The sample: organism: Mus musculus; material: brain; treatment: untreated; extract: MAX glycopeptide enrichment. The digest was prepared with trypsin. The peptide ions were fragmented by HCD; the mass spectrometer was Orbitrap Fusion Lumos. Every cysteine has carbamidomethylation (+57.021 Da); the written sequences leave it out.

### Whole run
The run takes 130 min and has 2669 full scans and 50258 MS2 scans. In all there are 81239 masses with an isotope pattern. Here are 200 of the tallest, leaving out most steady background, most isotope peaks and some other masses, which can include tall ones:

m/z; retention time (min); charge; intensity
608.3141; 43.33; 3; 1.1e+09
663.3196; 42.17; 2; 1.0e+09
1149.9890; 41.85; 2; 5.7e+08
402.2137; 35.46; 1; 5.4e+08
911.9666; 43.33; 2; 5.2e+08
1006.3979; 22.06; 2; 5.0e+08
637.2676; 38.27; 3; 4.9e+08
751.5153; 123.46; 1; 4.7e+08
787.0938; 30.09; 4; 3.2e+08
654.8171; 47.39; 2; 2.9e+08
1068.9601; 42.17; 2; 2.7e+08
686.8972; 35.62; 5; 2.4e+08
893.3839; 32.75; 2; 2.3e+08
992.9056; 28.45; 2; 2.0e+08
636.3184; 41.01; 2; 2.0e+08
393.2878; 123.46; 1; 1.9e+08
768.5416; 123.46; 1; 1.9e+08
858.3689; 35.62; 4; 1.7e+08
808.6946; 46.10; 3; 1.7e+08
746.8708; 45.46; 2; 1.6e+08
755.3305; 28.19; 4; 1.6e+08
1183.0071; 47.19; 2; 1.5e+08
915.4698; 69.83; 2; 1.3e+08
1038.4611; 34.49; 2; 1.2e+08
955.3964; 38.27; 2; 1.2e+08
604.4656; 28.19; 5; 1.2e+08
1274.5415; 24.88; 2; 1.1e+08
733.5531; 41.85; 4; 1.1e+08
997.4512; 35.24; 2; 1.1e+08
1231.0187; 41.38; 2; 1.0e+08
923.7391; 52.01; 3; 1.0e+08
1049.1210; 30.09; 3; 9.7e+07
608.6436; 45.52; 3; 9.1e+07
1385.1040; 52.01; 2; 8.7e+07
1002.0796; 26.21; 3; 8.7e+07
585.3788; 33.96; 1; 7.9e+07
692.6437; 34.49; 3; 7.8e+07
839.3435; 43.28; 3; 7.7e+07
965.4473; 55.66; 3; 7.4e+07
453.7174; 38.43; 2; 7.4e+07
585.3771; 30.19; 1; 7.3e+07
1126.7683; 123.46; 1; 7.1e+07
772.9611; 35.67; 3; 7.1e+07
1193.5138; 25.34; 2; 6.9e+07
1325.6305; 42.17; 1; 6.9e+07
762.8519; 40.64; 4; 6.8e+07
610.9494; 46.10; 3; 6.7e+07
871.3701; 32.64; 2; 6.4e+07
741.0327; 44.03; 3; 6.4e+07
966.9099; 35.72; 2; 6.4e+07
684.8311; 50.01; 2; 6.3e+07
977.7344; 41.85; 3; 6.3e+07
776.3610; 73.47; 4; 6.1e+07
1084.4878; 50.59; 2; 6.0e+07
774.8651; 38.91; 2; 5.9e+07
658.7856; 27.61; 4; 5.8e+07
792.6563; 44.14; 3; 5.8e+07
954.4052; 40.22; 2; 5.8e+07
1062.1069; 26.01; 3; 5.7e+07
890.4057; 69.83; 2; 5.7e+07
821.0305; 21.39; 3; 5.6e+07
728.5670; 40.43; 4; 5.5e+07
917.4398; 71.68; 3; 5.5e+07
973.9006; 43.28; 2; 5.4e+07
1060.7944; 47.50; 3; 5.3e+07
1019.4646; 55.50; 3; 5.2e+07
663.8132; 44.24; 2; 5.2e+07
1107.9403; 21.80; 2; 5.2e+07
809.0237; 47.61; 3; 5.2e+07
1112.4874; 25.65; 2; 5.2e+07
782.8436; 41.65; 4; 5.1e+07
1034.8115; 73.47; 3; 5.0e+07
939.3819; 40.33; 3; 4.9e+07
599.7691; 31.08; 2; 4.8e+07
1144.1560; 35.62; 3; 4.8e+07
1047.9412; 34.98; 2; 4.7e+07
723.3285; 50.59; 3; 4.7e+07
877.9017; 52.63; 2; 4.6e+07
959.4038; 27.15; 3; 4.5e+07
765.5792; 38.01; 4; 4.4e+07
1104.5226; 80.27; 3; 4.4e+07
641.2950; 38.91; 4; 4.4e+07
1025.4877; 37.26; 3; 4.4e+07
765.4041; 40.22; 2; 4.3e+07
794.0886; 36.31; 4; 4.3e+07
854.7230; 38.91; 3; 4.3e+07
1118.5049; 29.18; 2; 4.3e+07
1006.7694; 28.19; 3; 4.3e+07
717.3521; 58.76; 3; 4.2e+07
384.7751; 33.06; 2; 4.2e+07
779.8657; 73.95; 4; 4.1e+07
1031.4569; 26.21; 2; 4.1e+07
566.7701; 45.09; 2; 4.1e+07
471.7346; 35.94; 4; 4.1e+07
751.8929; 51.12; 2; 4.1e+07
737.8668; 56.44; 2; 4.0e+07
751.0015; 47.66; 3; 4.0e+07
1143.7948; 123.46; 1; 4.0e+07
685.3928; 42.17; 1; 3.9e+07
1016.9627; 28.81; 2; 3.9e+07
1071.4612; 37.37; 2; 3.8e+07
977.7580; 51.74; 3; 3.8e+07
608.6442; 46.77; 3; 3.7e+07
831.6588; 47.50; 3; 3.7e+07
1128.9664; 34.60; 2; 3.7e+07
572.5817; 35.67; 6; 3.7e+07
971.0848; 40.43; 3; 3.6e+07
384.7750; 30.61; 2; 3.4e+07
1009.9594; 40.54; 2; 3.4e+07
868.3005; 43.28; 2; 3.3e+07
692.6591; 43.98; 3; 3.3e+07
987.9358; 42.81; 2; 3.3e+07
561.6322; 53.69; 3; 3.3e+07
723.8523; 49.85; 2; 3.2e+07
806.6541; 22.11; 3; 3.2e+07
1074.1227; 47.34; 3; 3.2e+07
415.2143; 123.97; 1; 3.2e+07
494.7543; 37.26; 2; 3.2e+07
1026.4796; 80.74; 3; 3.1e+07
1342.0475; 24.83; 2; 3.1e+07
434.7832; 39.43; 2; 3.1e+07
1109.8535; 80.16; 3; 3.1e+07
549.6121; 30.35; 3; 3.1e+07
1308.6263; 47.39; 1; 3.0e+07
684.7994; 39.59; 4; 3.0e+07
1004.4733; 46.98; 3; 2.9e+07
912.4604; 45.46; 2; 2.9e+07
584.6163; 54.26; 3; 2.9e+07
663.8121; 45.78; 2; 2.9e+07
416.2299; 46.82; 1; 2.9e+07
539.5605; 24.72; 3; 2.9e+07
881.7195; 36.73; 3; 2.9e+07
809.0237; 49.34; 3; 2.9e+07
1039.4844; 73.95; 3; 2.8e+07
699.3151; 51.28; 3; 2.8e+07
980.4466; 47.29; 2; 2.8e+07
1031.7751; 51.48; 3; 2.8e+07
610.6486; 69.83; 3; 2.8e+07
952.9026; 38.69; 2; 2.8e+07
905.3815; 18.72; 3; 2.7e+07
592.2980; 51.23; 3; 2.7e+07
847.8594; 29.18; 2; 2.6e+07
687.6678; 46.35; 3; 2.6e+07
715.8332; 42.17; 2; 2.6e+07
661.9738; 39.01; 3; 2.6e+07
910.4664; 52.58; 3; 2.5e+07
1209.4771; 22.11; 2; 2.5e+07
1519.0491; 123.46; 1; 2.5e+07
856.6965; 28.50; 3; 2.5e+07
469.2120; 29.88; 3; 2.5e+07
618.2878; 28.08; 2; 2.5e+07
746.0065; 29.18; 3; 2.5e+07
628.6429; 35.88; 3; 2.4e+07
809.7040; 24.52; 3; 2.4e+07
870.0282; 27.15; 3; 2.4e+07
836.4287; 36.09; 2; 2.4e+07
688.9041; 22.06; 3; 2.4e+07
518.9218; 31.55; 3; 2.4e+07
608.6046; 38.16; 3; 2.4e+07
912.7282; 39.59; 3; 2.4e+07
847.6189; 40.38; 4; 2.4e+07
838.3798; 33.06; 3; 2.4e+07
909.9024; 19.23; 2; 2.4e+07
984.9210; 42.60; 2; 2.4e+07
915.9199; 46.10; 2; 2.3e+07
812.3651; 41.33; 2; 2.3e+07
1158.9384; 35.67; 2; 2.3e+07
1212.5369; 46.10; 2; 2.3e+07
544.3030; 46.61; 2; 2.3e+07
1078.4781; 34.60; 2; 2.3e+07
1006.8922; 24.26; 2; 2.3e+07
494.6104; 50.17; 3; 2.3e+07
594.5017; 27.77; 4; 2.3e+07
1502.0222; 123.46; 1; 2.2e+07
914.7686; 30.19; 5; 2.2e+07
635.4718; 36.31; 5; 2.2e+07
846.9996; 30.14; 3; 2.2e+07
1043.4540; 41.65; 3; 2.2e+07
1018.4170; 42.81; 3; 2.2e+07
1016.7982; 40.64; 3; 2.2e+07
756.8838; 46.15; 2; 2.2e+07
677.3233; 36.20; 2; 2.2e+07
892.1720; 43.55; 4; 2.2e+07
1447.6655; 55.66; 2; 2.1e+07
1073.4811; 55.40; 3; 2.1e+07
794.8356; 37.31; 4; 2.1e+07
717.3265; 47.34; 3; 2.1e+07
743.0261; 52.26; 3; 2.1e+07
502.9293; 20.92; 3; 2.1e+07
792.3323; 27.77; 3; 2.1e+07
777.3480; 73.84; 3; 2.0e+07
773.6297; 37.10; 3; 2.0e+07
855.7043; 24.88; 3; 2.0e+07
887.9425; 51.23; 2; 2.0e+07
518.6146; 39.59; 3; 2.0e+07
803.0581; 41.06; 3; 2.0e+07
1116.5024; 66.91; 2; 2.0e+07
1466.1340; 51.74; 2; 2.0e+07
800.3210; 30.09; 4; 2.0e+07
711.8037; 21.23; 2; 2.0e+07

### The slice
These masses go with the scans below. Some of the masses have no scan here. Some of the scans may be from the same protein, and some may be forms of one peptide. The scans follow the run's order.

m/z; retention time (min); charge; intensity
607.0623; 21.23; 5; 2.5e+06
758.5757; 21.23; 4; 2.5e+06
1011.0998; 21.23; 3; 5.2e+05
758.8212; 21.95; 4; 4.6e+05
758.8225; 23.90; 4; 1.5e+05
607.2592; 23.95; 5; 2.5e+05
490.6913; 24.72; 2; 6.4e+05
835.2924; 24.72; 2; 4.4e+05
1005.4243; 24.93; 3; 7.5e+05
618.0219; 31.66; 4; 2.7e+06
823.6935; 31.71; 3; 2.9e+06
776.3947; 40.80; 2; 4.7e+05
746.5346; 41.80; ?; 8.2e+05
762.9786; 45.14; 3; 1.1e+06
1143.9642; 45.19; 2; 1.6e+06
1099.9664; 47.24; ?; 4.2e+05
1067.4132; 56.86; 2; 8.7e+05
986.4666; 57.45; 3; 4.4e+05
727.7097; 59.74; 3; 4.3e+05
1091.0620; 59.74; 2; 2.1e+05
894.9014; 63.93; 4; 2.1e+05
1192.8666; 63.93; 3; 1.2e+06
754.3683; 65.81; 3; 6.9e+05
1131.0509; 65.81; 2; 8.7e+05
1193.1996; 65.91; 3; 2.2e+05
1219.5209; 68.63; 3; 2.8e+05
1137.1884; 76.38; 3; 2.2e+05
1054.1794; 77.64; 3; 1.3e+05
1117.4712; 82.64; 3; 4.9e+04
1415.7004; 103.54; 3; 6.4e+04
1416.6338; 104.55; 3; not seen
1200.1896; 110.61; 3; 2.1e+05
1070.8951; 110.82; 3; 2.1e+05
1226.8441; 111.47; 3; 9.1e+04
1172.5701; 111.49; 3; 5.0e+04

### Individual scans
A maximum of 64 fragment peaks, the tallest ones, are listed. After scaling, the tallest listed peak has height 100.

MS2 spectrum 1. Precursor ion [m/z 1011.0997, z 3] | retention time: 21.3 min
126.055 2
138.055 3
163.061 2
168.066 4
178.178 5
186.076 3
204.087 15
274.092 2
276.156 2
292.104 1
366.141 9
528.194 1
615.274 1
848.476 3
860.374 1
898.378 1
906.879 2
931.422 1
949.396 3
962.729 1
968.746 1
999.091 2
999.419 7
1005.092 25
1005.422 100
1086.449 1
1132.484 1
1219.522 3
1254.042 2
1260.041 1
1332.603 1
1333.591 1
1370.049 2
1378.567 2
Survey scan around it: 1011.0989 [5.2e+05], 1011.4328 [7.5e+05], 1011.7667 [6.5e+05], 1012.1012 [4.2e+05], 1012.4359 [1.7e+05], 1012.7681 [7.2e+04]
Fragment assignments: 276.156 = y2; 615.274 = y5; 860.374 = y8; 931.422 = y9; 1132.484 = y11; 1219.522 = y12; 1332.603 = y13; 1254.042 = y24^2+; 949.396 = y27^3+; 906.879 = b17^2+; 1086.449 = b21^2+; 1378.567 = b27^2+; 366.141 = b7-H2O^2+; 898.378 = b17-NH3^2+; 1370.049 = b27-NH3^2+; 1005.092 = precursor-H2O^3+; 1005.422 = precursor-NH3^3+
Match: QGHSDSHYSSHSSSNTLSSNASSAHSDEK, 0.90
From: Signal-induced proliferation-associated 1-like protein 1 (Sipa1l1, Q8C0T5)

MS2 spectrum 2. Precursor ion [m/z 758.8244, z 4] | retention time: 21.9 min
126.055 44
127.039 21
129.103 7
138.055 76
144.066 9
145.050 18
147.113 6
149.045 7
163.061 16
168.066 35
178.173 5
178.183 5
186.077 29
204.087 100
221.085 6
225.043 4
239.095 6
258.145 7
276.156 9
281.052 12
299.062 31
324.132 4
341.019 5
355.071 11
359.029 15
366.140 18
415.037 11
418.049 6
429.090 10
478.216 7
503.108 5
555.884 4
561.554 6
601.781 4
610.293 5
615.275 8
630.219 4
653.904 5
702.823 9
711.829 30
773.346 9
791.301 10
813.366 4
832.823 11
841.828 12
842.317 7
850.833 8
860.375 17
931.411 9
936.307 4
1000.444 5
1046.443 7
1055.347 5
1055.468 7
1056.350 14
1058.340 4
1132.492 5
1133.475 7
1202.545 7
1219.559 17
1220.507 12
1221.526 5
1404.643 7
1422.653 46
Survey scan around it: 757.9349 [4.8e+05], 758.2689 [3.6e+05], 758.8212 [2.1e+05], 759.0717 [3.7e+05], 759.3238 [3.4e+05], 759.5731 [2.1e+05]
Relative to scan 1, the neutral mass is about 0.99 Da heavier. Shared peaks include that scan's y2, y5, y8 and y9. Moved by the same mass: scan 1's y11 to 1133.475, y12 to 1220.507.
Fragment assignments: 147.113 = y1; 276.156 = y2; 478.216 = y4; 615.275 = y5; 773.346 = y7; 860.375 = y8; 931.411 = y9; 1046.443 = y10; 1133.475 = y11; 1220.507 = y12; 129.103 = y1-H2O; 258.145 = y2-H2O; 791.301 = b15-NH3^2+; 841.828 = b16-NH3^2+
Match: QGHSDSHYSSHSSSNTLSSN(deam)ASSAHSDEK, 0.70; alternatively Q(deam)GHSDSHYSSHSSSNTLSSNASSAHSDEK, 0.05; alternatively QGHSDSHYSSHSSSNTLSSNASSAHSDEK at M+1, 0.05; alternatively other, 0.20
From: Signal-induced proliferation-associated 1-like protein 1 (Sipa1l1, Q8C0T5)

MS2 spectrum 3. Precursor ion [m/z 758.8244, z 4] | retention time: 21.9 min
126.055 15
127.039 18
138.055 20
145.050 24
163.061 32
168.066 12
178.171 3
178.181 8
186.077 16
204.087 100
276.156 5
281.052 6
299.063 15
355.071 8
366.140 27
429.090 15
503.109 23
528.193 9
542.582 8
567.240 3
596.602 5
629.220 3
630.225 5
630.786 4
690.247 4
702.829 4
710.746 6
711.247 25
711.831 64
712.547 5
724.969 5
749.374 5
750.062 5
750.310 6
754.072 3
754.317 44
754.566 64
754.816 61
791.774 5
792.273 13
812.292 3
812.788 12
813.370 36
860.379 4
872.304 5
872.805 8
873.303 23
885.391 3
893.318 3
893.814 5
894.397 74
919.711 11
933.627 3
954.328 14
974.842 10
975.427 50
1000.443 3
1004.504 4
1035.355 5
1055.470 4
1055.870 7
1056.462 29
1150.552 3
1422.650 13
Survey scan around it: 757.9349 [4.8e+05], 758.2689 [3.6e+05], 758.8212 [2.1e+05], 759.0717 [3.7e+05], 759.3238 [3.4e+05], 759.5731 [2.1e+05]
Fragment assignments: -
Match: no reliable match

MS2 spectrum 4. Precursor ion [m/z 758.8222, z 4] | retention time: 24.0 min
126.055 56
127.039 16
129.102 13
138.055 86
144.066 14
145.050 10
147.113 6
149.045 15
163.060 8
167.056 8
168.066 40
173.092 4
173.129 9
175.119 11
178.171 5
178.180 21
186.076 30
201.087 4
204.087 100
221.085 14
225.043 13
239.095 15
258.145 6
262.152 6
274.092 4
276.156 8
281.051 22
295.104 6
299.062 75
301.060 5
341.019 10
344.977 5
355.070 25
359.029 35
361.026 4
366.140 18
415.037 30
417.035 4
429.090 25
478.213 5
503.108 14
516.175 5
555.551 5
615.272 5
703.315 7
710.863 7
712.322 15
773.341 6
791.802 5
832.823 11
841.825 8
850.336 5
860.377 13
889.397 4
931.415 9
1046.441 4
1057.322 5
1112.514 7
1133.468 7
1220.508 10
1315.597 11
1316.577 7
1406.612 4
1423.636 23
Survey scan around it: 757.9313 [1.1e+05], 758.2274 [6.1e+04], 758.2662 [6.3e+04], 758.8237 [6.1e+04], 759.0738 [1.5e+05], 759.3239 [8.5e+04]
Compared with scan 1, the neutral mass is about 0.98 Da heavier. Shared peaks include scan 1's y2, y5, y8 and y9. Shifted by that mass: that scan's y11 to 1133.468, y12 to 1220.508.
Fragment assignments: 147.113 = y1; 276.156 = y2; 478.213 = y4; 615.272 = y5; 773.341 = y7; 860.377 = y8; 931.415 = y9; 1046.441 = y10; 1133.468 = y11; 1220.508 = y12; 850.336 = b16^2+; 129.102 = y1-H2O; 258.145 = y2-H2O; 1315.597 = y13-H2O; 1316.577 = y13-NH3; 366.140 = b7-H2O^2+; 841.825 = b16-NH3^2+
Match: QGHSDSHYSSHSSSNTLSSN(deam)ASSAHSDEK, 0.90
From: Signal-induced proliferation-associated 1-like protein 1 (Sipa1l1, Q8C0T5)

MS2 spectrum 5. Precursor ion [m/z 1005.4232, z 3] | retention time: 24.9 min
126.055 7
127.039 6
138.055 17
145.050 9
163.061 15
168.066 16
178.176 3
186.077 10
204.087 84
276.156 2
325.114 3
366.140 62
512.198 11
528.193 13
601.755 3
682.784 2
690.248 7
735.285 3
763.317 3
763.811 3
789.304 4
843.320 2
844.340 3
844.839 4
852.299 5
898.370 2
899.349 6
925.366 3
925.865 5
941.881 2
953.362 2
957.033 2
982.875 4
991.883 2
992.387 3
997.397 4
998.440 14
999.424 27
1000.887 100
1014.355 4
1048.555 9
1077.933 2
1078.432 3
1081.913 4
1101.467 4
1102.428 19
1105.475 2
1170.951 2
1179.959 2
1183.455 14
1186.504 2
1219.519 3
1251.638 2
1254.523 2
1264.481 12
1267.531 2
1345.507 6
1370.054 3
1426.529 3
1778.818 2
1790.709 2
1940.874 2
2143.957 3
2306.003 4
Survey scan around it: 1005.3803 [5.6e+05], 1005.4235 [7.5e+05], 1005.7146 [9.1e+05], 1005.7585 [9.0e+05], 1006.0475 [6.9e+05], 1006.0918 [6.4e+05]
Compared with scan 1, the neutral mass is about 17.03 Da lighter. The peaks in common include scan 1's y2 and y12. Shifted by that mass, divided by the ion's charge: scan 1's b17^2+ to 898.370, b21^2+ to 1077.933, b27^2+ to 1370.054.
Fragment assignments: 276.156 = y2; 1219.519 = y12; 898.370 = b17^2+; 941.881 = b18^2+; 1077.933 = b21^2+; 1370.054 = b27^2+; 601.755 = y12-NH3^2+; 145.050 = b3-NH3^2+; 999.424 = precursor-H2O^3+; 1078.432 = b21^2+ 13C
Match: (pyro)-QGHSDSHYSSHSSSNTLSSNASSAHSDEK, 0.60; alternatively other, 0.40
From: Signal-induced proliferation-associated 1-like protein 1 (Sipa1l1, Q8C0T5), if the peptide is right

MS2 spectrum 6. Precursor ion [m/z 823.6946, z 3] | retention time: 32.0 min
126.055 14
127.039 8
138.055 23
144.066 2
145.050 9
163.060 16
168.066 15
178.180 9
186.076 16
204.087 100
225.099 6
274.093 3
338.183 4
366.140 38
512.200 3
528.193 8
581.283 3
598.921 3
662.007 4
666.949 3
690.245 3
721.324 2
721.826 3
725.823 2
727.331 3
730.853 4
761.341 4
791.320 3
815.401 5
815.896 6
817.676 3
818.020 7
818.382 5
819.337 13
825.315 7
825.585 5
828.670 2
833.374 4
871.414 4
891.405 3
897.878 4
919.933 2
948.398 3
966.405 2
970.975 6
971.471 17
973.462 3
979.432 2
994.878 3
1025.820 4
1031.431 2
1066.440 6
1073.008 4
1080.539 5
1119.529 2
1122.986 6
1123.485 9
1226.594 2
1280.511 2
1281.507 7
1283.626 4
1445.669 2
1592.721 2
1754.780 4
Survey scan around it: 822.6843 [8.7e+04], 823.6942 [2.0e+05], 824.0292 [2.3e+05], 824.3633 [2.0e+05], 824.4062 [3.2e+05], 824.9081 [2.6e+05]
Fragment assignments: 833.374 = y8; 948.398 = y9; 966.405 = y19^2+; 1066.440 = y21^2+; 1122.986 = y22^2+; 225.099 = b2; 338.183 = b3; 725.823 = b14^2+; 761.341 = b15^2+; 817.676 = precursor-H2O^3+; 818.020 = precursor-NH3^3+; 1123.485 = y22^2+ 13C
Match: SHLAEDSQTHSADAADGSDGDLNR, 0.90
From: Ankyrin-2 (Ank2, Q8C8R3)

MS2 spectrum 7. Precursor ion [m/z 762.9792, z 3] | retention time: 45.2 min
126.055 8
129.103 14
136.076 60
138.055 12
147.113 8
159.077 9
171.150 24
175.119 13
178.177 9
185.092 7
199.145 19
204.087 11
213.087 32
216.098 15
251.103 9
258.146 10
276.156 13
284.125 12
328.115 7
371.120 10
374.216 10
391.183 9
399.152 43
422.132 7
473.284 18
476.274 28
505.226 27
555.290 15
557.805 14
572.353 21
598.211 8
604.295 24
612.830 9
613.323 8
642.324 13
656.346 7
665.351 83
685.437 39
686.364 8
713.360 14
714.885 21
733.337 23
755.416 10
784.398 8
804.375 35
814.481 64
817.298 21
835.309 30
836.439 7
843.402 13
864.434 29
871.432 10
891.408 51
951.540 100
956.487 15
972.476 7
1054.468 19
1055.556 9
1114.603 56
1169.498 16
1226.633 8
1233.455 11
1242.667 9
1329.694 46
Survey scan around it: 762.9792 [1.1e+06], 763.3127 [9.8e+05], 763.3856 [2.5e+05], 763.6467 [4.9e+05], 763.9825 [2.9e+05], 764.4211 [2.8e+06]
Fragment assignments: 147.113 = y1; 276.156 = y2; 391.183 = y3; 505.226 = y4; 604.295 = y5; 733.337 = y6; 804.375 = y7; 891.408 = y8; 1054.468 = y9; 1169.498 = y10; 835.309 = b9; 1233.455 = b13; 129.103 = y1-H2O; 258.146 = y2-H2O; 371.120 = b4-NH3; 817.298 = b9-H2O; 216.098 = a2; 284.125 = internal PDA; 328.115 = internal DPD; 399.152 = internal DPDA; 136.076 = imm Y
Match: QDGSSSASDPDADYSAEVNDEK, 0.99
From: Ankyrin-2 (Ank2, Q8C8R3)

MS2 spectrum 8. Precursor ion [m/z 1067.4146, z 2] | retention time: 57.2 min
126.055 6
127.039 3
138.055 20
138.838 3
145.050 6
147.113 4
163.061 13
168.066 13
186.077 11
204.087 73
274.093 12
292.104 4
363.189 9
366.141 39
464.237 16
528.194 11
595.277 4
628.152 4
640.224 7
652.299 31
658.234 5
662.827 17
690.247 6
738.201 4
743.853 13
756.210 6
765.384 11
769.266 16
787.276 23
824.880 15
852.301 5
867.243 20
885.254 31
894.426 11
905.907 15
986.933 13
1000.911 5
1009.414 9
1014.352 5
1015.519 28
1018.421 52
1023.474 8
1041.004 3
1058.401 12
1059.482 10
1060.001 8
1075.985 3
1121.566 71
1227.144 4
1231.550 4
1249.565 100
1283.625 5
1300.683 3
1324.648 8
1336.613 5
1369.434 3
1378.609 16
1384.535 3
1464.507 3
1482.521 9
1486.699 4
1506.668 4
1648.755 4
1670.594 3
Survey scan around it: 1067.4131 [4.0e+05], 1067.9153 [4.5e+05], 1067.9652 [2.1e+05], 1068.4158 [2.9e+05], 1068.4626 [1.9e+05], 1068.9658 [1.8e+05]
Fragment assignments: 147.113 = y1; 363.189 = y3; 464.237 = y4; 595.277 = y5; 652.299 = y6; 765.384 = y7; 894.426 = y8; 1023.474 = y9; 1249.565 = y11; 1378.609 = y12; 1506.668 = y13; 628.152 = b5; 756.210 = b6; 885.254 = b7; 1369.434 = b11; 1482.521 = b12; 1670.594 = b14; 1231.550 = y11-H2O; 658.234 = b6-H3PO4; 738.201 = b6-H2O; 787.276 = b7-H3PO4; 867.243 = b7-H2O; 1384.535 = b12-H3PO4; 1464.507 = b12-H2O; 1018.421 = precursor-H3PO4^2+; 1058.401 = precursor-H2O^2+
Match: ESES(ph)DQEPEEEIGMTSEK, 0.65; alternatively ES(ph)ESDQEPEEEIGMTSEK, 0.30
From: Ankyrin-2 (Ank2, Q8C8R3)

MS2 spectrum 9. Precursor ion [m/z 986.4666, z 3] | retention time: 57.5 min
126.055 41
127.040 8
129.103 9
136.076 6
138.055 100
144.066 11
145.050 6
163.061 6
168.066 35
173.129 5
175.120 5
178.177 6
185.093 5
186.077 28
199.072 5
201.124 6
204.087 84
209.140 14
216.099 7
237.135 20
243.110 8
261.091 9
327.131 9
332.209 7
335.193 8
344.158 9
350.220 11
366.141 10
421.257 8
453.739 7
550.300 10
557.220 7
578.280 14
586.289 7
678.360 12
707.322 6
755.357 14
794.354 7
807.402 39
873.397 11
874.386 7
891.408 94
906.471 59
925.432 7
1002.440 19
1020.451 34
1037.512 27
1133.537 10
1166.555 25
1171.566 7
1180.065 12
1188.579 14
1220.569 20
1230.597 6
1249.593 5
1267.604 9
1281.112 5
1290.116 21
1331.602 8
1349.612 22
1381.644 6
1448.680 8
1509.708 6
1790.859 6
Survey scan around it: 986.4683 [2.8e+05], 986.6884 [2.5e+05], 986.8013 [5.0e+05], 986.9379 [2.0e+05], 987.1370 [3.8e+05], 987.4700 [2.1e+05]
Fragment assignments: 335.193 = y3; 578.280 = y5; 707.322 = y6; 794.354 = y7; 891.408 = y8; 1020.451 = y9; 1133.537 = y10; 1220.569 = y11; 1349.612 = y12; 1448.680 = y13; 237.135 = b2; 350.220 = b3; 421.257 = b4; 550.300 = b5; 678.360 = b6; 807.402 = b7; 906.471 = b8; 453.739 = b8^2+; 1037.512 = b9; 1166.555 = b10; 1267.604 = b11; 1381.644 = b12; 1509.708 = b13; 755.357 = b13^2+; 129.103 = y1-H2O; 873.397 = y8-H2O; 874.386 = y8-NH3; 1002.440 = y9-H2O; 1331.602 = y12-H2O; 332.209 = b3-H2O; 1249.593 = b11-H2O; 209.140 = a2; 173.129 = internal SI-CO; 185.093 = internal PS; 201.124 = internal SI; 216.099 = internal TN; 243.110 = internal NQ; 261.091 = internal ME; 344.158 = internal TNQ; 557.220 = internal PSENE
Match: HVIAEQEVMETNQVESIEPSENETSK, 0.99
From: Pinin (Pnn, O35691)

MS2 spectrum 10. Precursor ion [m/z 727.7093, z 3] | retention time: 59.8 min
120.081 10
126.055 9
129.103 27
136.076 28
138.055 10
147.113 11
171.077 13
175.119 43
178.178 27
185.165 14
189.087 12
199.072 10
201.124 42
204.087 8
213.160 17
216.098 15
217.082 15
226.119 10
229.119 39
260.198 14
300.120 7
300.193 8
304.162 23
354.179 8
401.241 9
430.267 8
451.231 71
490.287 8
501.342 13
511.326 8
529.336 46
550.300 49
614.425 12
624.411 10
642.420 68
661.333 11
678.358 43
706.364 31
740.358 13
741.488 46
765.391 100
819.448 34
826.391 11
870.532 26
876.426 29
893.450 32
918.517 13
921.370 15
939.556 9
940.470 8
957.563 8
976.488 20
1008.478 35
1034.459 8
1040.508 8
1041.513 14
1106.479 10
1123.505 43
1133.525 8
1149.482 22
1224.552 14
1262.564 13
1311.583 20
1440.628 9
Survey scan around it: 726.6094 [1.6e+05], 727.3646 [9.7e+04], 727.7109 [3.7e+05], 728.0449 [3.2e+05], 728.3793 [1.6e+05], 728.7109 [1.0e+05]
Fragment assignments: 175.119 = y1; 304.162 = y2; 451.231 = y3; 226.119 = y3^2+; 550.300 = y4; 678.358 = y5; 765.391 = y6; 893.450 = y7; 1008.478 = y8; 1123.505 = y9; 1224.552 = y10; 1311.583 = y11; 1440.628 = y12; 876.426 = y15^2+; 976.488 = y17^2+; 430.267 = b4; 529.336 = b5; 642.420 = b6; 741.488 = b7; 870.532 = b8; 957.563 = b9; 661.333 = y5-NH3; 1106.479 = y9-NH3; 511.326 = b5-H2O; 624.411 = b6-H2O; 939.556 = b9-H2O; 501.342 = a5; 614.425 = a6; 171.077 = internal TS-H2O; 185.165 = internal LV-CO; 189.087 = internal TS; 199.072 = internal ES-H2O; 201.124 = internal SL; 213.160 = internal LV; 216.098 = internal QS; 217.082 = internal ES; 229.119 = internal VE; 300.193 = internal SLV; 401.241 = internal TSLV; 120.081 = imm F
Match: KTSLVIVESTDDQSQVFER, 0.99
From: Ankyrin-2 (Ank2, Q8C8R3)

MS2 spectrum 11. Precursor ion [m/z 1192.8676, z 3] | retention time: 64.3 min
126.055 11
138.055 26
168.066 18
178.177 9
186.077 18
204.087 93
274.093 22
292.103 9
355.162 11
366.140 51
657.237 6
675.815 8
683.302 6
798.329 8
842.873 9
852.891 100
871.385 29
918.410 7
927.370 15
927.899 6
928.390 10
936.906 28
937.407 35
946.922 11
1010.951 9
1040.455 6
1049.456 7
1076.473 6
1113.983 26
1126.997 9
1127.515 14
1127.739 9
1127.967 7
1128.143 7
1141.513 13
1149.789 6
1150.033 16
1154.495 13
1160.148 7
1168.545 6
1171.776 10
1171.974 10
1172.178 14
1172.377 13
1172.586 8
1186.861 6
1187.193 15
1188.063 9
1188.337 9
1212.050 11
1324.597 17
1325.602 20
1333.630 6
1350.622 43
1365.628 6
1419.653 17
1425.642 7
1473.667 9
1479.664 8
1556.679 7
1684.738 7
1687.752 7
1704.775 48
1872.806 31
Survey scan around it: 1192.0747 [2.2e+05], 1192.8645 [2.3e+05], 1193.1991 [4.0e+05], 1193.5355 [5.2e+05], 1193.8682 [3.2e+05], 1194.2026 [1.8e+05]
Fragment assignments: 683.302 = y6; 798.329 = y7; 927.370 = y8; 1040.455 = y9; 1154.495 = y10; 1350.622 = y12; 675.815 = y12^2+; 1479.664 = y13; 1704.775 = y15; 852.891 = y15^2+; 918.410 = y16^2+; 946.922 = y17^2+; 1010.951 = y18^2+; 1076.473 = y19^2+; 1126.997 = y20^2+; 1324.597 = b12; 1425.642 = b13; 1556.679 = b14; 1684.738 = b15; 842.873 = b15^2+; 871.385 = b16^2+; 1872.806 = b17; 936.906 = b17^2+; 1049.456 = b19^2+; 1113.983 = b20^2+; 1212.050 = b22^2+; 1325.602 = b24^2+; 1687.752 = y15-NH3; 927.899 = b17-H2O^2+; 928.390 = b17-NH3^2+; 1186.861 = precursor-H2O^3+; 1187.193 = precursor-NH3^3+; 355.162 = internal PQE; 937.407 = b17^2+ 13C
Match: YVSSDGTEKEEVTMQGMPQEPVNIEDGDNYSK, 0.90
From: Ankyrin-2 (Ank2, Q8C8R3)

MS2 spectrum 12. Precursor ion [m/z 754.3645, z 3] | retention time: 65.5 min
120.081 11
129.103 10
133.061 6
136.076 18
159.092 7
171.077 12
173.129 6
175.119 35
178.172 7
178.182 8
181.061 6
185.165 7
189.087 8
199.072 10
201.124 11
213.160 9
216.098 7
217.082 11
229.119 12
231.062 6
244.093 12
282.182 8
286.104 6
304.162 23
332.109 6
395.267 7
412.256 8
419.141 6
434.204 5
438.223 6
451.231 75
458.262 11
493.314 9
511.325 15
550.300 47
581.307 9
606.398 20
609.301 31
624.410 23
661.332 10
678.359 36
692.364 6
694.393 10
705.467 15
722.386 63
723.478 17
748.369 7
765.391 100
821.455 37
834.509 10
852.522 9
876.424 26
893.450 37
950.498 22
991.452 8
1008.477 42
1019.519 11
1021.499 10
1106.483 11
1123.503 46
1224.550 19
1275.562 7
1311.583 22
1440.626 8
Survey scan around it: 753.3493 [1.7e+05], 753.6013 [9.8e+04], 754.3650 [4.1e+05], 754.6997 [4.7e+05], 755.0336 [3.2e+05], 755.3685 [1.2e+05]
Compared with scan 10, this peptide measures about 79.97 Da heavier. Recurring here: that scan's y6, y7, y8, y9, y10, y11, y12 and y15^2+. Shifted by that mass: scan 10's b5 to 609.301, b6 to 722.386, b7 to 821.455, b8 to 950.498.
Fragment assignments: 175.119 = y1; 304.162 = y2; 451.231 = y3; 550.300 = y4; 678.359 = y5; 765.391 = y6; 893.450 = y7; 1008.477 = y8; 1123.503 = y9; 1224.550 = y10; 1311.583 = y11; 1440.626 = y12; 876.424 = y15^2+; 609.301 = b5; 722.386 = b6; 821.455 = b7; 950.498 = b8; 434.204 = y3-NH3; 661.332 = y5-NH3; 438.223 = y7-H2O^2+; 991.452 = y8-NH3; 1106.483 = y9-NH3; 412.256 = b4-H3PO4; 511.325 = b5-H3PO4; 624.410 = b6-H3PO4; 723.478 = b7-H3PO4; 852.522 = b8-H3PO4; 1019.519 = b9-H2O; 581.307 = a5; 694.393 = a6; 171.077 = internal ST-H2O; 173.129 = internal SL-CO; 185.165 = internal LV-CO; 189.087 = internal ST; 199.072 = internal ES-H2O; 201.124 = internal SL; 213.160 = internal LV; 216.098 = internal QS; 217.082 = internal ES; 229.119 = internal VE; 231.062 = internal DD; 244.093 = internal DQ; 332.109 = internal TDD; 419.141 = internal STDD; 120.081 = imm F
Match: KT(ph)SLVIVESTDDQSQVFER, 0.50; alternatively KTS(ph)LVIVESTDDQSQVFER, 0.45
From: Ankyrin-2 (Ank2, Q8C8R3)

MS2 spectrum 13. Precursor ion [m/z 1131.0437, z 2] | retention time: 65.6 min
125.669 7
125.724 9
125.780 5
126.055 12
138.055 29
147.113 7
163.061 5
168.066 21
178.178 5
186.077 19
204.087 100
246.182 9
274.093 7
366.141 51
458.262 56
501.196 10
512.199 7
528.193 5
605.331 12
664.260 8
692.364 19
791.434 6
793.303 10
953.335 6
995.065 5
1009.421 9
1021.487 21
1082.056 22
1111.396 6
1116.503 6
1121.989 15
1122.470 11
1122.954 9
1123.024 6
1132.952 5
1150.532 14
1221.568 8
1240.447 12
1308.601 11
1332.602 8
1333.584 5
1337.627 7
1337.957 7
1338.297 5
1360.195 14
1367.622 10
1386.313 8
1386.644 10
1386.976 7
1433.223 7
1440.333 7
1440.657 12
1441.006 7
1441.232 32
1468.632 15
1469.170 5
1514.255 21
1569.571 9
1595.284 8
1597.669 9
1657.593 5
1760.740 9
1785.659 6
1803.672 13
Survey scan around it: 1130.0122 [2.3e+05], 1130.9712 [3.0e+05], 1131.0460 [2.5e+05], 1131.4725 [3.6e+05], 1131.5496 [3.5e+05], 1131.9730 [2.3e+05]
Fragment assignments: -
Match: unassigned

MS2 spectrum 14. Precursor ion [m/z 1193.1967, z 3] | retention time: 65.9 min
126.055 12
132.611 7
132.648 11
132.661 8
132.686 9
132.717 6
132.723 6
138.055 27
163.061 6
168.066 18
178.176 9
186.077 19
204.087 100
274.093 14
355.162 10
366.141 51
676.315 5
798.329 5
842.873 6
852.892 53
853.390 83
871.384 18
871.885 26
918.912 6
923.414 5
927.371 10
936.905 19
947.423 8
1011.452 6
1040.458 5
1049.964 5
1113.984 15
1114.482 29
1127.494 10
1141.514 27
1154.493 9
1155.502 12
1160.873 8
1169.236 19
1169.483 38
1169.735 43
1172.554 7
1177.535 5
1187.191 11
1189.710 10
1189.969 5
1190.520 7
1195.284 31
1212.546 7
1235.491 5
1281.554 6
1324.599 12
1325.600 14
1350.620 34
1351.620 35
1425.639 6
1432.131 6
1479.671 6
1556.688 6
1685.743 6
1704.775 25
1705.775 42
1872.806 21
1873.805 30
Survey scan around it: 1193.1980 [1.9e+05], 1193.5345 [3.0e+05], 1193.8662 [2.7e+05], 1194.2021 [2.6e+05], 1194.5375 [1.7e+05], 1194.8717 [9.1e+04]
Against scan 11, the neutral mass is about 0.99 Da heavier. Recurring here: scan 11's b17, b17^2+, y7, y8, y9, y10, y12 and y13. Moved by the same mass, divided by the ion's charge: scan 11's b19^2+ to 1049.964, b20^2+ to 1114.482, b22^2+ to 1212.546, y15 to 1705.775, y15^2+ to 853.390.
Fragment assignments: 798.329 = y7; 927.371 = y8; 1040.458 = y9; 1154.493 = y10; 1350.620 = y12; 1479.671 = y13; 1705.775 = y15; 853.390 = y15^2+; 918.912 = y16^2+; 947.423 = y17^2+; 1011.452 = y18^2+; 1127.494 = y20^2+; 1324.599 = b12; 1425.639 = b13; 1556.688 = b14; 842.873 = b15^2+; 871.384 = b16^2+; 1872.806 = b17; 936.905 = b17^2+; 1049.964 = b19^2+; 1114.482 = b20^2+; 1212.546 = b22^2+; 1187.191 = precursor-H2O^3+; 871.885 = b16^2+ 13C; 1155.502 = y10 13C; 1325.600 = b12 13C; 1351.620 = y12 13C; 1873.805 = b17 13C
Match: YVSSDGTEKEEVTMQGMPQ(deam)EPVNIEDGDNYSK, 0.75; alternatively YVSSDGTEKEEVTMQGMPQEPVN(deam)IEDGDNYSK, 0.05; alternatively YVSSDGTEKEEVTMQGMPQEPVNIEDGDNYSK at M+1, 0.05; alternatively other, 0.15
From: Ankyrin-2 (Ank2, Q8C8R3)

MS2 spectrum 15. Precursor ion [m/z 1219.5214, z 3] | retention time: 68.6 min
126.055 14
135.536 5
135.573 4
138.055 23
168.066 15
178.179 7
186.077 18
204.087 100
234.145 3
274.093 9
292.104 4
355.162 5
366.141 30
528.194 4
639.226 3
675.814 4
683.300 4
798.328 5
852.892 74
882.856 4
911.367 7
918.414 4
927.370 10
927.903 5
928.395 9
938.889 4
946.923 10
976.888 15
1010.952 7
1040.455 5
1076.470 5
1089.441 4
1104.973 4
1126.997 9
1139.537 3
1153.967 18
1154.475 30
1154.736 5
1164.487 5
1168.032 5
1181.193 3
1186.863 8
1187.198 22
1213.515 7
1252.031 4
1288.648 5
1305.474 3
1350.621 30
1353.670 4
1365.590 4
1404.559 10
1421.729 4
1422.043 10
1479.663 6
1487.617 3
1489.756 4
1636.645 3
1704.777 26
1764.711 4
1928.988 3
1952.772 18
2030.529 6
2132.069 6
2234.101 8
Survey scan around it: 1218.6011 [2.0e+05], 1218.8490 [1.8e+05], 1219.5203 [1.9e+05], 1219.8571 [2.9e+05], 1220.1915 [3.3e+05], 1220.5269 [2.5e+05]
Compared with scan 11, the neutral mass is about 79.96 Da heavier. The peaks in common include scan 11's y13, y15, y15^2+, y16^2+, y17^2+, y18^2+, y19^2+ and y20^2+. Shifted by that mass, divided by the ion's charge: scan 11's b12 to 1404.559, b14 to 1636.645, b15 to 1764.711, b15^2+ to 882.856, b16^2+ to 911.367.
Fragment assignments: 234.145 = y2; 683.300 = y6; 798.328 = y7; 927.370 = y8; 1040.455 = y9; 1350.621 = y12; 675.814 = y12^2+; 1479.663 = y13; 1704.777 = y15; 852.892 = y15^2+; 918.414 = y16^2+; 946.923 = y17^2+; 1010.952 = y18^2+; 1076.470 = y19^2+; 1126.997 = y20^2+; 1404.559 = b12; 1636.645 = b14; 1764.711 = b15; 882.856 = b15^2+; 911.367 = b16^2+; 1952.772 = b17; 976.888 = b17^2+; 1089.441 = b19^2+; 1153.967 = b20^2+; 1252.031 = b22^2+; 1365.590 = b24^2+; 1487.617 = b26^2+; 1186.863 = precursor-H3PO4^3+; 1213.515 = precursor-H2O^3+; 355.162 = internal PQE; 1154.475 = b20^2+ 13C; 1187.198 = precursor-H3PO4^3+ 13C
Match: Y(ph)VSSDGTEKEEVTMQGMPQEPVNIEDGDNYSK, 0.85; alternatively other, 0.15
From: Ankyrin-2 (Ank2, Q8C8R3)

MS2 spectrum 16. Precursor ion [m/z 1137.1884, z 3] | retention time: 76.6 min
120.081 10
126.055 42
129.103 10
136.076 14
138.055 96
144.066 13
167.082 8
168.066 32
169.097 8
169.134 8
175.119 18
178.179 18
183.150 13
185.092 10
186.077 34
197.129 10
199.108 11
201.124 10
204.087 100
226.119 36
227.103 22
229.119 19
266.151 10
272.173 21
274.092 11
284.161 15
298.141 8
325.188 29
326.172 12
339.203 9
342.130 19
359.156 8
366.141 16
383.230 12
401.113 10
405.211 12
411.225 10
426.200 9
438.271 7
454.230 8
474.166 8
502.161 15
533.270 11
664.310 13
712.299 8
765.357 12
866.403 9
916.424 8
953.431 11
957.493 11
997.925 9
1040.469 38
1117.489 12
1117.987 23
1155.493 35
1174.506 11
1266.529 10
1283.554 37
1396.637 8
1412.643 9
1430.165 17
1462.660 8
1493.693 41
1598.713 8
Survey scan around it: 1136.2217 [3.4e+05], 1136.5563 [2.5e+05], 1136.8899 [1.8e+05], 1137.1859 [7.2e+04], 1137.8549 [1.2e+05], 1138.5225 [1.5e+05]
Fragment assignments: 175.119 = y1; 405.211 = y3; 533.270 = y4; 664.310 = y5; 765.357 = y6; 866.403 = y7; 953.431 = y8; 1040.469 = y9; 1155.493 = y10; 1283.554 = y11; 1396.637 = y12; 1493.693 = y13; 997.925 = y17^2+; 229.119 = b2; 957.493 = b9; 1266.529 = y11-NH3; 411.225 = b4-H2O; 201.124 = a2; 339.203 = internal PIQ; 342.130 = internal PED; 359.156 = internal QTE; 454.230 = internal PIQD; 502.161 = internal PEDC; 712.299 = internal PEDCPI
Match: VEVTITDQALES(-h2o)M(ox)PEDCPIQDSSTTMQTER, 0.45; alternatively VEVTITDQALE(-h2o)SM(ox)PEDCPIQDSSTTMQTER, 0.25; alternatively VEVTITDQALESM(ox)PED(-h2o)CPIQDSSTTMQTER, 0.05; alternatively other, 0.25
From: Ankyrin-2 (Ank2, Q8C8R3), if the peptide is right

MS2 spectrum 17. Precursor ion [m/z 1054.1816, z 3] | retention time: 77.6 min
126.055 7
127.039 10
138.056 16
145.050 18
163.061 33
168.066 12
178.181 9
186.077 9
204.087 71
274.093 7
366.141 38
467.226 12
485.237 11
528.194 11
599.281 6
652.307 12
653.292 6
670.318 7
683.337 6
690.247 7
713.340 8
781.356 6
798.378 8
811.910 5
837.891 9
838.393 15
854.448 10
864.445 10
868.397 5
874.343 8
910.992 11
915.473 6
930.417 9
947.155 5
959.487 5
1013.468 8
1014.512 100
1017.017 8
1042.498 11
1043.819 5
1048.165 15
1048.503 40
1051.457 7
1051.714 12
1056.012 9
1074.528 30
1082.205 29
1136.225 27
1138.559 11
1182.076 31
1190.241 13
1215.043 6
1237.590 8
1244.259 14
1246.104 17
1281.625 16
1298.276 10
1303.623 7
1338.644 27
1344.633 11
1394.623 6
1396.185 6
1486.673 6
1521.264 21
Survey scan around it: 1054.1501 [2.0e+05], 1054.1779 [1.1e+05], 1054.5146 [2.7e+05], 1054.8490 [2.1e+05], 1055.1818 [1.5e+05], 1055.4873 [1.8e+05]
Fragment assignments: 864.445 = y15^2+; 1017.017 = y18^2+; 1074.528 = y19^2+; 1138.559 = y20^2+; 1182.076 = y21^2+; 1246.104 = y22^2+; 1281.625 = y23^2+; 1338.644 = y24^2+; 485.237 = b5; 599.281 = b6; 670.318 = b7; 798.378 = b8; 1013.468 = b10; 1237.590 = y22-NH3^2+; 467.226 = b5-H2O; 652.307 = b7-H2O; 653.292 = b7-NH3; 781.356 = b8-NH3; 1048.165 = precursor-H2O^3+; 1048.503 = precursor-NH3^3+
Match: EGANINAQSQN(deam)GFTPLYMAAQENHIDVVK, 0.85; alternatively other, 0.15
From: Ankyrin-2 (Ank2, Q8C8R3)

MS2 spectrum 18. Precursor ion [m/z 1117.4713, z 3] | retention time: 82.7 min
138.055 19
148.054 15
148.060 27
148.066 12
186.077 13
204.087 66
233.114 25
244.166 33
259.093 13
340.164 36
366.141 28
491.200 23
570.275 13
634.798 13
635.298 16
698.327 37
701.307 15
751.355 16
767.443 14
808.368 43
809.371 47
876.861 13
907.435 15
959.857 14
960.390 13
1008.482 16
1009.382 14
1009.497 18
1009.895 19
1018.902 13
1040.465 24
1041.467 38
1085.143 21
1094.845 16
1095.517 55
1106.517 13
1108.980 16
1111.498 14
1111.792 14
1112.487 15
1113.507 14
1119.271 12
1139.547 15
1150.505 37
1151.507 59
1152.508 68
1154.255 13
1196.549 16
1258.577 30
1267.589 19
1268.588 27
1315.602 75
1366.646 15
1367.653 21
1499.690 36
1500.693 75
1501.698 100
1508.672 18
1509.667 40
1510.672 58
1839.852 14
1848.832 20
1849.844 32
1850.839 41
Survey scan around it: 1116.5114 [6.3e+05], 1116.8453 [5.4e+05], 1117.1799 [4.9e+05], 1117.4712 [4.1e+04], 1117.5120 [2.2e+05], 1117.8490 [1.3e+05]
Fragment assignments: 244.166 = y2; 907.435 = y7; 1008.482 = y8; 1095.517 = y9; 1258.577 = y10; 1315.602 = y11; 1501.698 = y13; 751.355 = y13^2+; 959.857 = b17-H2O^2+; 1009.382 = b18-H2O^2+; 1111.792 = precursor-NH3^3+
Match: ESES(ph)SDHPPMVSEEDISVGYSTFQDCLPK, 0.35; alternatively ESESS(ph)DHPPMVSEEDISVGYSTFQDCLPK, 0.25; alternatively ES(ph)ESSDHPPMVSEEDISVGYSTFQDCLPK, 0.20; alternatively other, 0.20
From: Ankyrin-2 (Ank2, Q8C8R3)

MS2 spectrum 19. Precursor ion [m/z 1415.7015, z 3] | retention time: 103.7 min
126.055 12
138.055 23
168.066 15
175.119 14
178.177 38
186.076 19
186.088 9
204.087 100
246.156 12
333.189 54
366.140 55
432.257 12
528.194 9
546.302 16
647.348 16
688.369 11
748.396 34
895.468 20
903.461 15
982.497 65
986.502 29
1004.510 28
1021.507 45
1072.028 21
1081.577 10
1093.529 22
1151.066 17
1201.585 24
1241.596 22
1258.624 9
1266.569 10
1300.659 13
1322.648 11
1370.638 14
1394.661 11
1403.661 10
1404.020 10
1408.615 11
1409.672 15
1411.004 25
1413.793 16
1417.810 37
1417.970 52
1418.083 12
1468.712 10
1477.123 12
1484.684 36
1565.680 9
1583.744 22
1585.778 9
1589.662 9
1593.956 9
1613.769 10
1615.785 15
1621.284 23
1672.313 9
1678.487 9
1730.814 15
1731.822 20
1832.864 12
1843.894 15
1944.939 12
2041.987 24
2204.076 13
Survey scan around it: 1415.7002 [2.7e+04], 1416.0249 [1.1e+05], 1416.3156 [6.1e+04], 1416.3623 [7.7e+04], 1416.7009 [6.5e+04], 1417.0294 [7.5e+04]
Fragment assignments: 175.119 = y1; 246.156 = y2; 333.189 = y3; 432.257 = y4; 546.302 = y5; 647.348 = y6; 748.396 = y7; 895.468 = y8; 982.497 = y9; 1241.596 = y11; 1370.638 = y12; 1484.684 = y13; 1583.744 = y14; 1021.507 = y18^2+; 1072.028 = y19^2+; 1151.066 = y21^2+; 1201.585 = y22^2+; 1621.284 = y29^2+; 688.369 = b6; 903.461 = b9; 1004.510 = b10; 1300.659 = b13; 1615.785 = b15; 1730.814 = b16; 1843.894 = b17; 1944.939 = b18; 2204.076 = b21; 986.502 = b10-H2O; 1731.822 = b16 13C
Match: LLCSITGGTTPAQWEDITGTTPLTFVNECVSFTTNVSAR, 0.99
From: Ankyrin-2 (Ank2, Q8C8R3)

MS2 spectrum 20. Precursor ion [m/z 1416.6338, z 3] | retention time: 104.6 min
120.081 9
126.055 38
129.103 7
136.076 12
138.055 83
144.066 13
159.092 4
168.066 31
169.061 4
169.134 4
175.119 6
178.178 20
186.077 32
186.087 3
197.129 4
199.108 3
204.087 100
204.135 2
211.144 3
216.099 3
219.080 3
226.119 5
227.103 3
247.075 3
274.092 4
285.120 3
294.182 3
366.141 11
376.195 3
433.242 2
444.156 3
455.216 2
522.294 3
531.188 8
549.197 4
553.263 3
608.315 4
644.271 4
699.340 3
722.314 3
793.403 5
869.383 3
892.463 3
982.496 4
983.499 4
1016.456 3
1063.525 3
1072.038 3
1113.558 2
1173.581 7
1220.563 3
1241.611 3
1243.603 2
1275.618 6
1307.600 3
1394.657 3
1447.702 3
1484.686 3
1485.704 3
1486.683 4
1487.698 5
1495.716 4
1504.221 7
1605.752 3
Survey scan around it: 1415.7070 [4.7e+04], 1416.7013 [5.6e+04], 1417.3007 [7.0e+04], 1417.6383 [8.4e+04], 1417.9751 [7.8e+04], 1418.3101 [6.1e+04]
Fragment assignments: -
Match: no peptide assigned

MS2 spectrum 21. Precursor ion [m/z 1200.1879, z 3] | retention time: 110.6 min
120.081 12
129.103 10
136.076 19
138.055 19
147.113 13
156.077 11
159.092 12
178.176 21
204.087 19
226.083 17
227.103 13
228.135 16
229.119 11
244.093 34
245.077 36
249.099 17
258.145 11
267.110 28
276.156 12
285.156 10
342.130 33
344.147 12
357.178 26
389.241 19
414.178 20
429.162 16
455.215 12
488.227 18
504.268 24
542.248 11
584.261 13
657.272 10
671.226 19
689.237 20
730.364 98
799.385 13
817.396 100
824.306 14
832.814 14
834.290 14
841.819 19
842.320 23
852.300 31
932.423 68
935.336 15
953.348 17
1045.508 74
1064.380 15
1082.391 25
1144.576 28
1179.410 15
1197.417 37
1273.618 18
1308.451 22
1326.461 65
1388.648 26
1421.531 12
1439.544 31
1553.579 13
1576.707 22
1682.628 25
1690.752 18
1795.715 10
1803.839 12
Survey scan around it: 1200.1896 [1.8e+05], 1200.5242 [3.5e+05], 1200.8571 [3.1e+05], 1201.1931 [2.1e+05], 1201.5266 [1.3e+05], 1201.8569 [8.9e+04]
Fragment assignments: 147.113 = y1; 276.156 = y2; 389.241 = y3; 504.268 = y4; 730.364 = y6; 817.396 = y7; 932.423 = y8; 1045.508 = y9; 1144.576 = y10; 1273.618 = y11; 1388.648 = y12; 1576.707 = y14; 1690.752 = y15; 1803.839 = y16; 267.110 = b2; 414.178 = b3; 689.237 = b5; 852.300 = b6; 953.348 = b7; 1082.391 = b8; 1197.417 = b9; 1326.461 = b10; 1439.544 = b11; 1553.579 = b12; 1682.628 = b13; 841.819 = b13^2+; 1795.715 = b14; 129.103 = y1-H2O; 258.145 = y2-H2O; 799.385 = y7-H2O; 249.099 = b2-H2O; 671.226 = b5-H2O; 834.290 = b6-H2O; 935.336 = b7-H2O; 1064.380 = b8-H2O; 1179.410 = b9-H2O; 1308.451 = b10-H2O; 1421.531 = b11-H2O; 832.814 = b13-H2O^2+; 824.306 = a6; 226.083 = internal NE-H2O; 227.103 = internal PE; 228.135 = internal LN; 229.119 = internal EV; 244.093 = internal NE; 245.077 = internal ED; 285.156 = internal LNG; 342.130 = internal PED; 344.147 = internal DEV; 357.178 = internal ELN; 429.162 = internal DSPE; 455.215 = internal PEDL; 584.261 = internal PEDLE; 120.081 = imm F; 136.076 = imm Y; 842.320 = b13^2+ 13C
Match: EHFCDYTEDELNEILNGMDEVLDSPEDLEK, 0.99
From: Ankyrin-2 (Ank2, Q8C8R3)

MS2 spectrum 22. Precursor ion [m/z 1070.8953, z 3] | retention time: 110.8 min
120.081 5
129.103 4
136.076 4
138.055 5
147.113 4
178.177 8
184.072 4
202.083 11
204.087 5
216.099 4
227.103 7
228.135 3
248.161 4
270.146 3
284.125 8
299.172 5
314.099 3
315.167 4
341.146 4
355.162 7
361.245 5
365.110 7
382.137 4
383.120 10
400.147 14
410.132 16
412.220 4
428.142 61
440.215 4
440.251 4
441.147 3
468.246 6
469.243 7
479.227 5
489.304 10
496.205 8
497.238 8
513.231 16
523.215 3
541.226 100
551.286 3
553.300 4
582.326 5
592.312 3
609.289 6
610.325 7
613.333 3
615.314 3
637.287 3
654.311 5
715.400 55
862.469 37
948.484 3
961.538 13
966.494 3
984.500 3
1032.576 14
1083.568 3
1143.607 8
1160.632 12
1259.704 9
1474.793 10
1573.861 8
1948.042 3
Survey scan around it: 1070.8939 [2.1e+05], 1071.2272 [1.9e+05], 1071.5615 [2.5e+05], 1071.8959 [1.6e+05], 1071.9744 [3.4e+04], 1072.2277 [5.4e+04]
Fragment assignments: 147.113 = y1; 248.161 = y2; 361.245 = y3; 489.304 = y5; 715.400 = y7; 862.469 = y8; 961.538 = y9; 1032.576 = y10; 1160.632 = y11; 1259.704 = y12; 1474.793 = y14; 1573.861 = y15; 1948.042 = y19; 314.099 = b3; 428.142 = b4; 541.226 = b5; 654.311 = b6; 129.103 = y1-H2O; 1143.607 = y11-NH3; 410.132 = b4-H2O; 523.215 = b5-H2O; 637.287 = b6-NH3; 400.147 = a4; 513.231 = a5; 184.072 = internal SN-H2O; 202.083 = internal SN; 216.099 = internal SQ; 227.103 = internal PE; 228.135 = internal NL; 284.125 = internal GPE; 299.172 = internal VQA; 315.167 = internal SNL; 341.146 = internal GPEG; 355.162 = internal PEGA; 440.215 = internal PEGGV; 468.246 = internal PEGAL; 553.300 = internal PEGGVL; 120.081 = imm F
Match: (pyro)-QDSNLIGPEGGVLSSTVVSQVQAVFPEGALTK, 0.99
From: Ankyrin-2 (Ank2, Q8C8R3)

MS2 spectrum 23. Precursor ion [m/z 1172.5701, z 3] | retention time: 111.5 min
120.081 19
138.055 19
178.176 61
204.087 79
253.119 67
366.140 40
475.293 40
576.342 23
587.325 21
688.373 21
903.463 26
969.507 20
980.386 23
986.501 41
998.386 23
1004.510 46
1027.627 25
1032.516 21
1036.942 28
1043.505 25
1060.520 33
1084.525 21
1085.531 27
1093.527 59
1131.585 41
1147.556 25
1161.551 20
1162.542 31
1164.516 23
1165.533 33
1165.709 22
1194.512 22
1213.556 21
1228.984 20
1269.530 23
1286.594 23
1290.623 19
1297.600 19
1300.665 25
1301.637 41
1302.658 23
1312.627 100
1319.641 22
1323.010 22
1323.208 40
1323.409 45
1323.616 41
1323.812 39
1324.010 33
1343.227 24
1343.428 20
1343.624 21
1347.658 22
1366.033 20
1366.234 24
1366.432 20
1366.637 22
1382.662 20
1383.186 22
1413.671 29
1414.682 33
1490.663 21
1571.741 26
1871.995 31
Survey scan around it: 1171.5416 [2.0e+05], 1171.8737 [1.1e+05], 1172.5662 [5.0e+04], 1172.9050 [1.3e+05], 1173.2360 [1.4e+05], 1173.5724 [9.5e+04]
Compared with scan 19, this peptide measures about 729.39 Da lighter. Recurring here: scan 19's b6, b9, b10 and b13.
Fragment assignments: 253.119 = y2; 1312.627 = y11; 1413.671 = y12; 1571.741 = y14; 587.325 = b5; 688.373 = b6; 903.463 = b9; 1004.510 = b10; 1300.665 = b13; 986.501 = b10-H2O; 120.081 = imm F; 1414.682 = y12 13C
Match: LLCSITGGTTPAQWEDITGTTPLTFVNECVSF, 0.90
From: Ankyrin-2 (Ank2, Q8C8R3)

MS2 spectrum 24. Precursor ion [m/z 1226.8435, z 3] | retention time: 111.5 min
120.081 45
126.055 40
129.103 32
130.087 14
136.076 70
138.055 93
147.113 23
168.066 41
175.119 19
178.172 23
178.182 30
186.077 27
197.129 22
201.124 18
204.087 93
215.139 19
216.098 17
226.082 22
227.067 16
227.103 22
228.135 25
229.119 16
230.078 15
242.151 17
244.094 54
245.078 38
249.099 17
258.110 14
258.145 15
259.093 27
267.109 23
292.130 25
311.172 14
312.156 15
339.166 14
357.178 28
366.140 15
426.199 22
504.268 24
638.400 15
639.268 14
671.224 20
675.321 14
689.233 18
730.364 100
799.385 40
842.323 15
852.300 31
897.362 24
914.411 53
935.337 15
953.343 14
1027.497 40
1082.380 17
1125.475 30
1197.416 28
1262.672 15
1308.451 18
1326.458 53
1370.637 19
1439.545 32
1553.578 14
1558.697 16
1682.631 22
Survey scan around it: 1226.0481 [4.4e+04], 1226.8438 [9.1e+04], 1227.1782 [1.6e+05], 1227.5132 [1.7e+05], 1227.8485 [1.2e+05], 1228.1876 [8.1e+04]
Against scan 21, this peptide measures about 79.97 Da heavier. Recurring here: scan 21's b9, b10, b11, b12, b13, y1, y4 and y6. Moved by the same mass: scan 21's y7 to 897.362, y9 to 1125.475.
Fragment assignments: 147.113 = y1; 504.268 = y4; 730.364 = y6; 897.362 = y7; 1125.475 = y9; 267.109 = b2; 689.233 = b5; 852.300 = b6; 953.343 = b7; 1197.416 = b9; 1326.458 = b10; 1439.545 = b11; 1553.578 = b12; 1682.631 = b13; 129.103 = y1-H2O; 130.087 = y1-NH3; 258.145 = y2-H2O; 799.385 = y7-H3PO4; 914.411 = y8-H3PO4; 1027.497 = y9-H3PO4; 1370.637 = y12-H3PO4; 1558.697 = y14-H3PO4; 249.099 = b2-H2O; 671.224 = b5-H2O; 935.337 = b7-H2O; 1308.451 = b10-H2O; 201.124 = internal EV-CO; 216.098 = internal NE-CO; 226.082 = internal NE-H2O; 227.067 = internal ED-H2O; 227.103 = internal PE; 228.135 = internal LN; 229.119 = internal EV; 244.094 = internal NE; 245.078 = internal ED; 339.166 = internal ELN-H2O; 357.178 = internal ELN; 120.081 = imm F; 136.076 = imm Y
Match: EHFCDYTEDELNEILNGMDEVLDS(ph)PEDLEK, 0.99
From: Ankyrin-2 (Ank2, Q8C8R3)

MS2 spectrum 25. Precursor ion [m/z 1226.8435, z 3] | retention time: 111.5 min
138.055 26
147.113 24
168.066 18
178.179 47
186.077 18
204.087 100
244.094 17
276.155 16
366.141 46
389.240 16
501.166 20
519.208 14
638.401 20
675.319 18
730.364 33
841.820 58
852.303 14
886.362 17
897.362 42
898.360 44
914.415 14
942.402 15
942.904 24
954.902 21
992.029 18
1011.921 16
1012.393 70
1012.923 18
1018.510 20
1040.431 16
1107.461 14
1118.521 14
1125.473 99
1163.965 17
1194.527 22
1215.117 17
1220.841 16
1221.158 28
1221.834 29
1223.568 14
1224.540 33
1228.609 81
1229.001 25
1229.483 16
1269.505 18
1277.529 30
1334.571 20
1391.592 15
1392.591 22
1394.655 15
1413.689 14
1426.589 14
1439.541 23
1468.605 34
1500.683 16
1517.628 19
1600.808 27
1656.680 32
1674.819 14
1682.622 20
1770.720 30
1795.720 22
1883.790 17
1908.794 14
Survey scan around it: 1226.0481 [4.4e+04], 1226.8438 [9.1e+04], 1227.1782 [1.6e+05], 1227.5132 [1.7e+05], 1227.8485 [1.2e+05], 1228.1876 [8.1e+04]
The same precursor as scan 24 and at about the same time. Recurring here: scan 24's b6, b11, b13, y1, y6, y7 and y9.
Fragment assignments: 147.113 = y1; 276.155 = y2; 389.240 = y3; 730.364 = y6; 897.362 = y7; 1012.393 = y8; 1125.473 = y9; 1224.540 = y10; 1468.605 = y12; 1656.680 = y14; 1770.720 = y15; 1883.790 = y16; 942.402 = y16^2+; 852.303 = b6; 1439.541 = b11; 1682.622 = b13; 841.820 = b13^2+; 1795.720 = b14; 898.360 = b14^2+; 1908.794 = b15; 954.902 = b15^2+; 1011.921 = b16^2+; 1040.431 = b17^2+; 1277.529 = b21^2+; 1391.592 = b23^2+; 914.415 = y8-H3PO4; 1107.461 = y9-H2O; 1220.841 = precursor-H2O^3+; 1221.158 = precursor-NH3^3+; 244.094 = internal NE; 942.904 = y16^2+ 13C
Match: EHFCDYTEDELNEILNGMDEVLDS(ph)PEDLEK, 0.98
From: Ankyrin-2 (Ank2, Q8C8R3)

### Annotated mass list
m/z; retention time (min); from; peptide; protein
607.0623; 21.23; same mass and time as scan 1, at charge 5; QGHSDSHYSSHSSSNTLSSNASSAHSDEK; Sipa1l1
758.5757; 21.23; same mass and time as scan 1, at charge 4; QGHSDSHYSSHSSSNTLSSNASSAHSDEK; Sipa1l1
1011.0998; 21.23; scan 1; QGHSDSHYSSHSSSNTLSSNASSAHSDEK; Sipa1l1
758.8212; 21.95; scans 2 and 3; QGHSDSHYSSHSSSNTLSSN(deam)ASSAHSDEK (modification uncertain); Sipa1l1
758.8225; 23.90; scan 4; QGHSDSHYSSHSSSNTLSSN(deam)ASSAHSDEK; Sipa1l1
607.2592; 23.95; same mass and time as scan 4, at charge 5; QGHSDSHYSSHSSSNTLSSN(deam)ASSAHSDEK; Sipa1l1
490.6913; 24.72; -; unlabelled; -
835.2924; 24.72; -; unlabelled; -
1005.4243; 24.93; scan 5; (pyro)-QGHSDSHYSSHSSSNTLSSNASSAHSDEK (uncertain); Sipa1l1, if the peptide is right
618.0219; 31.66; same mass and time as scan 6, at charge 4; SHLAEDSQTHSADAADGSDGDLNR; Ank2
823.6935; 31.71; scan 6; SHLAEDSQTHSADAADGSDGDLNR; Ank2
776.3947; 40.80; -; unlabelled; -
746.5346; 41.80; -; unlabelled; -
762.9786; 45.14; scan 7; QDGSSSASDPDADYSAEVNDEK; Ank2
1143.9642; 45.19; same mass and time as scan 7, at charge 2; QDGSSSASDPDADYSAEVNDEK; Ank2
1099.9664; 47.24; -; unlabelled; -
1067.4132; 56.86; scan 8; ESES(ph)DQEPEEEIGMTSEK (site uncertain); Ank2
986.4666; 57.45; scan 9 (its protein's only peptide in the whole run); HVIAEQEVMETNQVESIEPSENETSK; Pnn (rests on one peptide)
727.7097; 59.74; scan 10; KTSLVIVESTDDQSQVFER; Ank2
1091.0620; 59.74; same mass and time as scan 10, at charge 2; KTSLVIVESTDDQSQVFER; Ank2
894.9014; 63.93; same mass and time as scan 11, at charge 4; YVSSDGTEKEEVTMQGMPQEPVNIEDGDNYSK; Ank2
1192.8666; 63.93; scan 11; YVSSDGTEKEEVTMQGMPQEPVNIEDGDNYSK; Ank2
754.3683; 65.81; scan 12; KT(ph)SLVIVESTDDQSQVFER (site uncertain); Ank2
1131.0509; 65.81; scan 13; unlabelled; -
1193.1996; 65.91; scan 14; YVSSDGTEKEEVTMQGMPQ(deam)EPVNIEDGDNYSK (modification uncertain); Ank2
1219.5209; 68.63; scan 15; Y(ph)VSSDGTEKEEVTMQGMPQEPVNIEDGDNYSK; Ank2
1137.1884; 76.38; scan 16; VEVTITDQALES(-h2o)M(ox)PEDCPIQDSSTTMQTER (only a guess); Ank2, if the peptide is right
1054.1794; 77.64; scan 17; EGANINAQSQN(deam)GFTPLYMAAQENHIDVVK; Ank2
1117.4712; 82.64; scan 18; ESES(ph)SDHPPMVSEEDISVGYSTFQDCLPK (site uncertain); Ank2
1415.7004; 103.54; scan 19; LLCSITGGTTPAQWEDITGTTPLTFVNECVSFTTNVSAR; Ank2
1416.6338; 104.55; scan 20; unlabelled; -
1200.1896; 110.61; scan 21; EHFCDYTEDELNEILNGMDEVLDSPEDLEK; Ank2
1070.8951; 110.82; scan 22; (pyro)-QDSNLIGPEGGVLSSTVVSQVQAVFPEGALTK; Ank2
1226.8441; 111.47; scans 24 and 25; EHFCDYTEDELNEILNGMDEVLDS(ph)PEDLEK; Ank2
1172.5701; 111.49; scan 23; LLCSITGGTTPAQWEDITGTTPLTFVNECVSF; Ank2

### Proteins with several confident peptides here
- Scans 6, 7, 8, 10, 11, 12, 14, 15, 17, 18, 19, 21, 22, 23, 24 and 25: 11 peptides of Ankyrin-2 (Ank2, Q8C8R3). These scans cover residues 119-147, 1074-1103, 1126-1157, 1227-1265, 1425-1442, 2576-2597, 2701-2724, 3653-3681, 3784-3802 and 3848-3879 of its 3898 residues. Scan 16 may belong here too.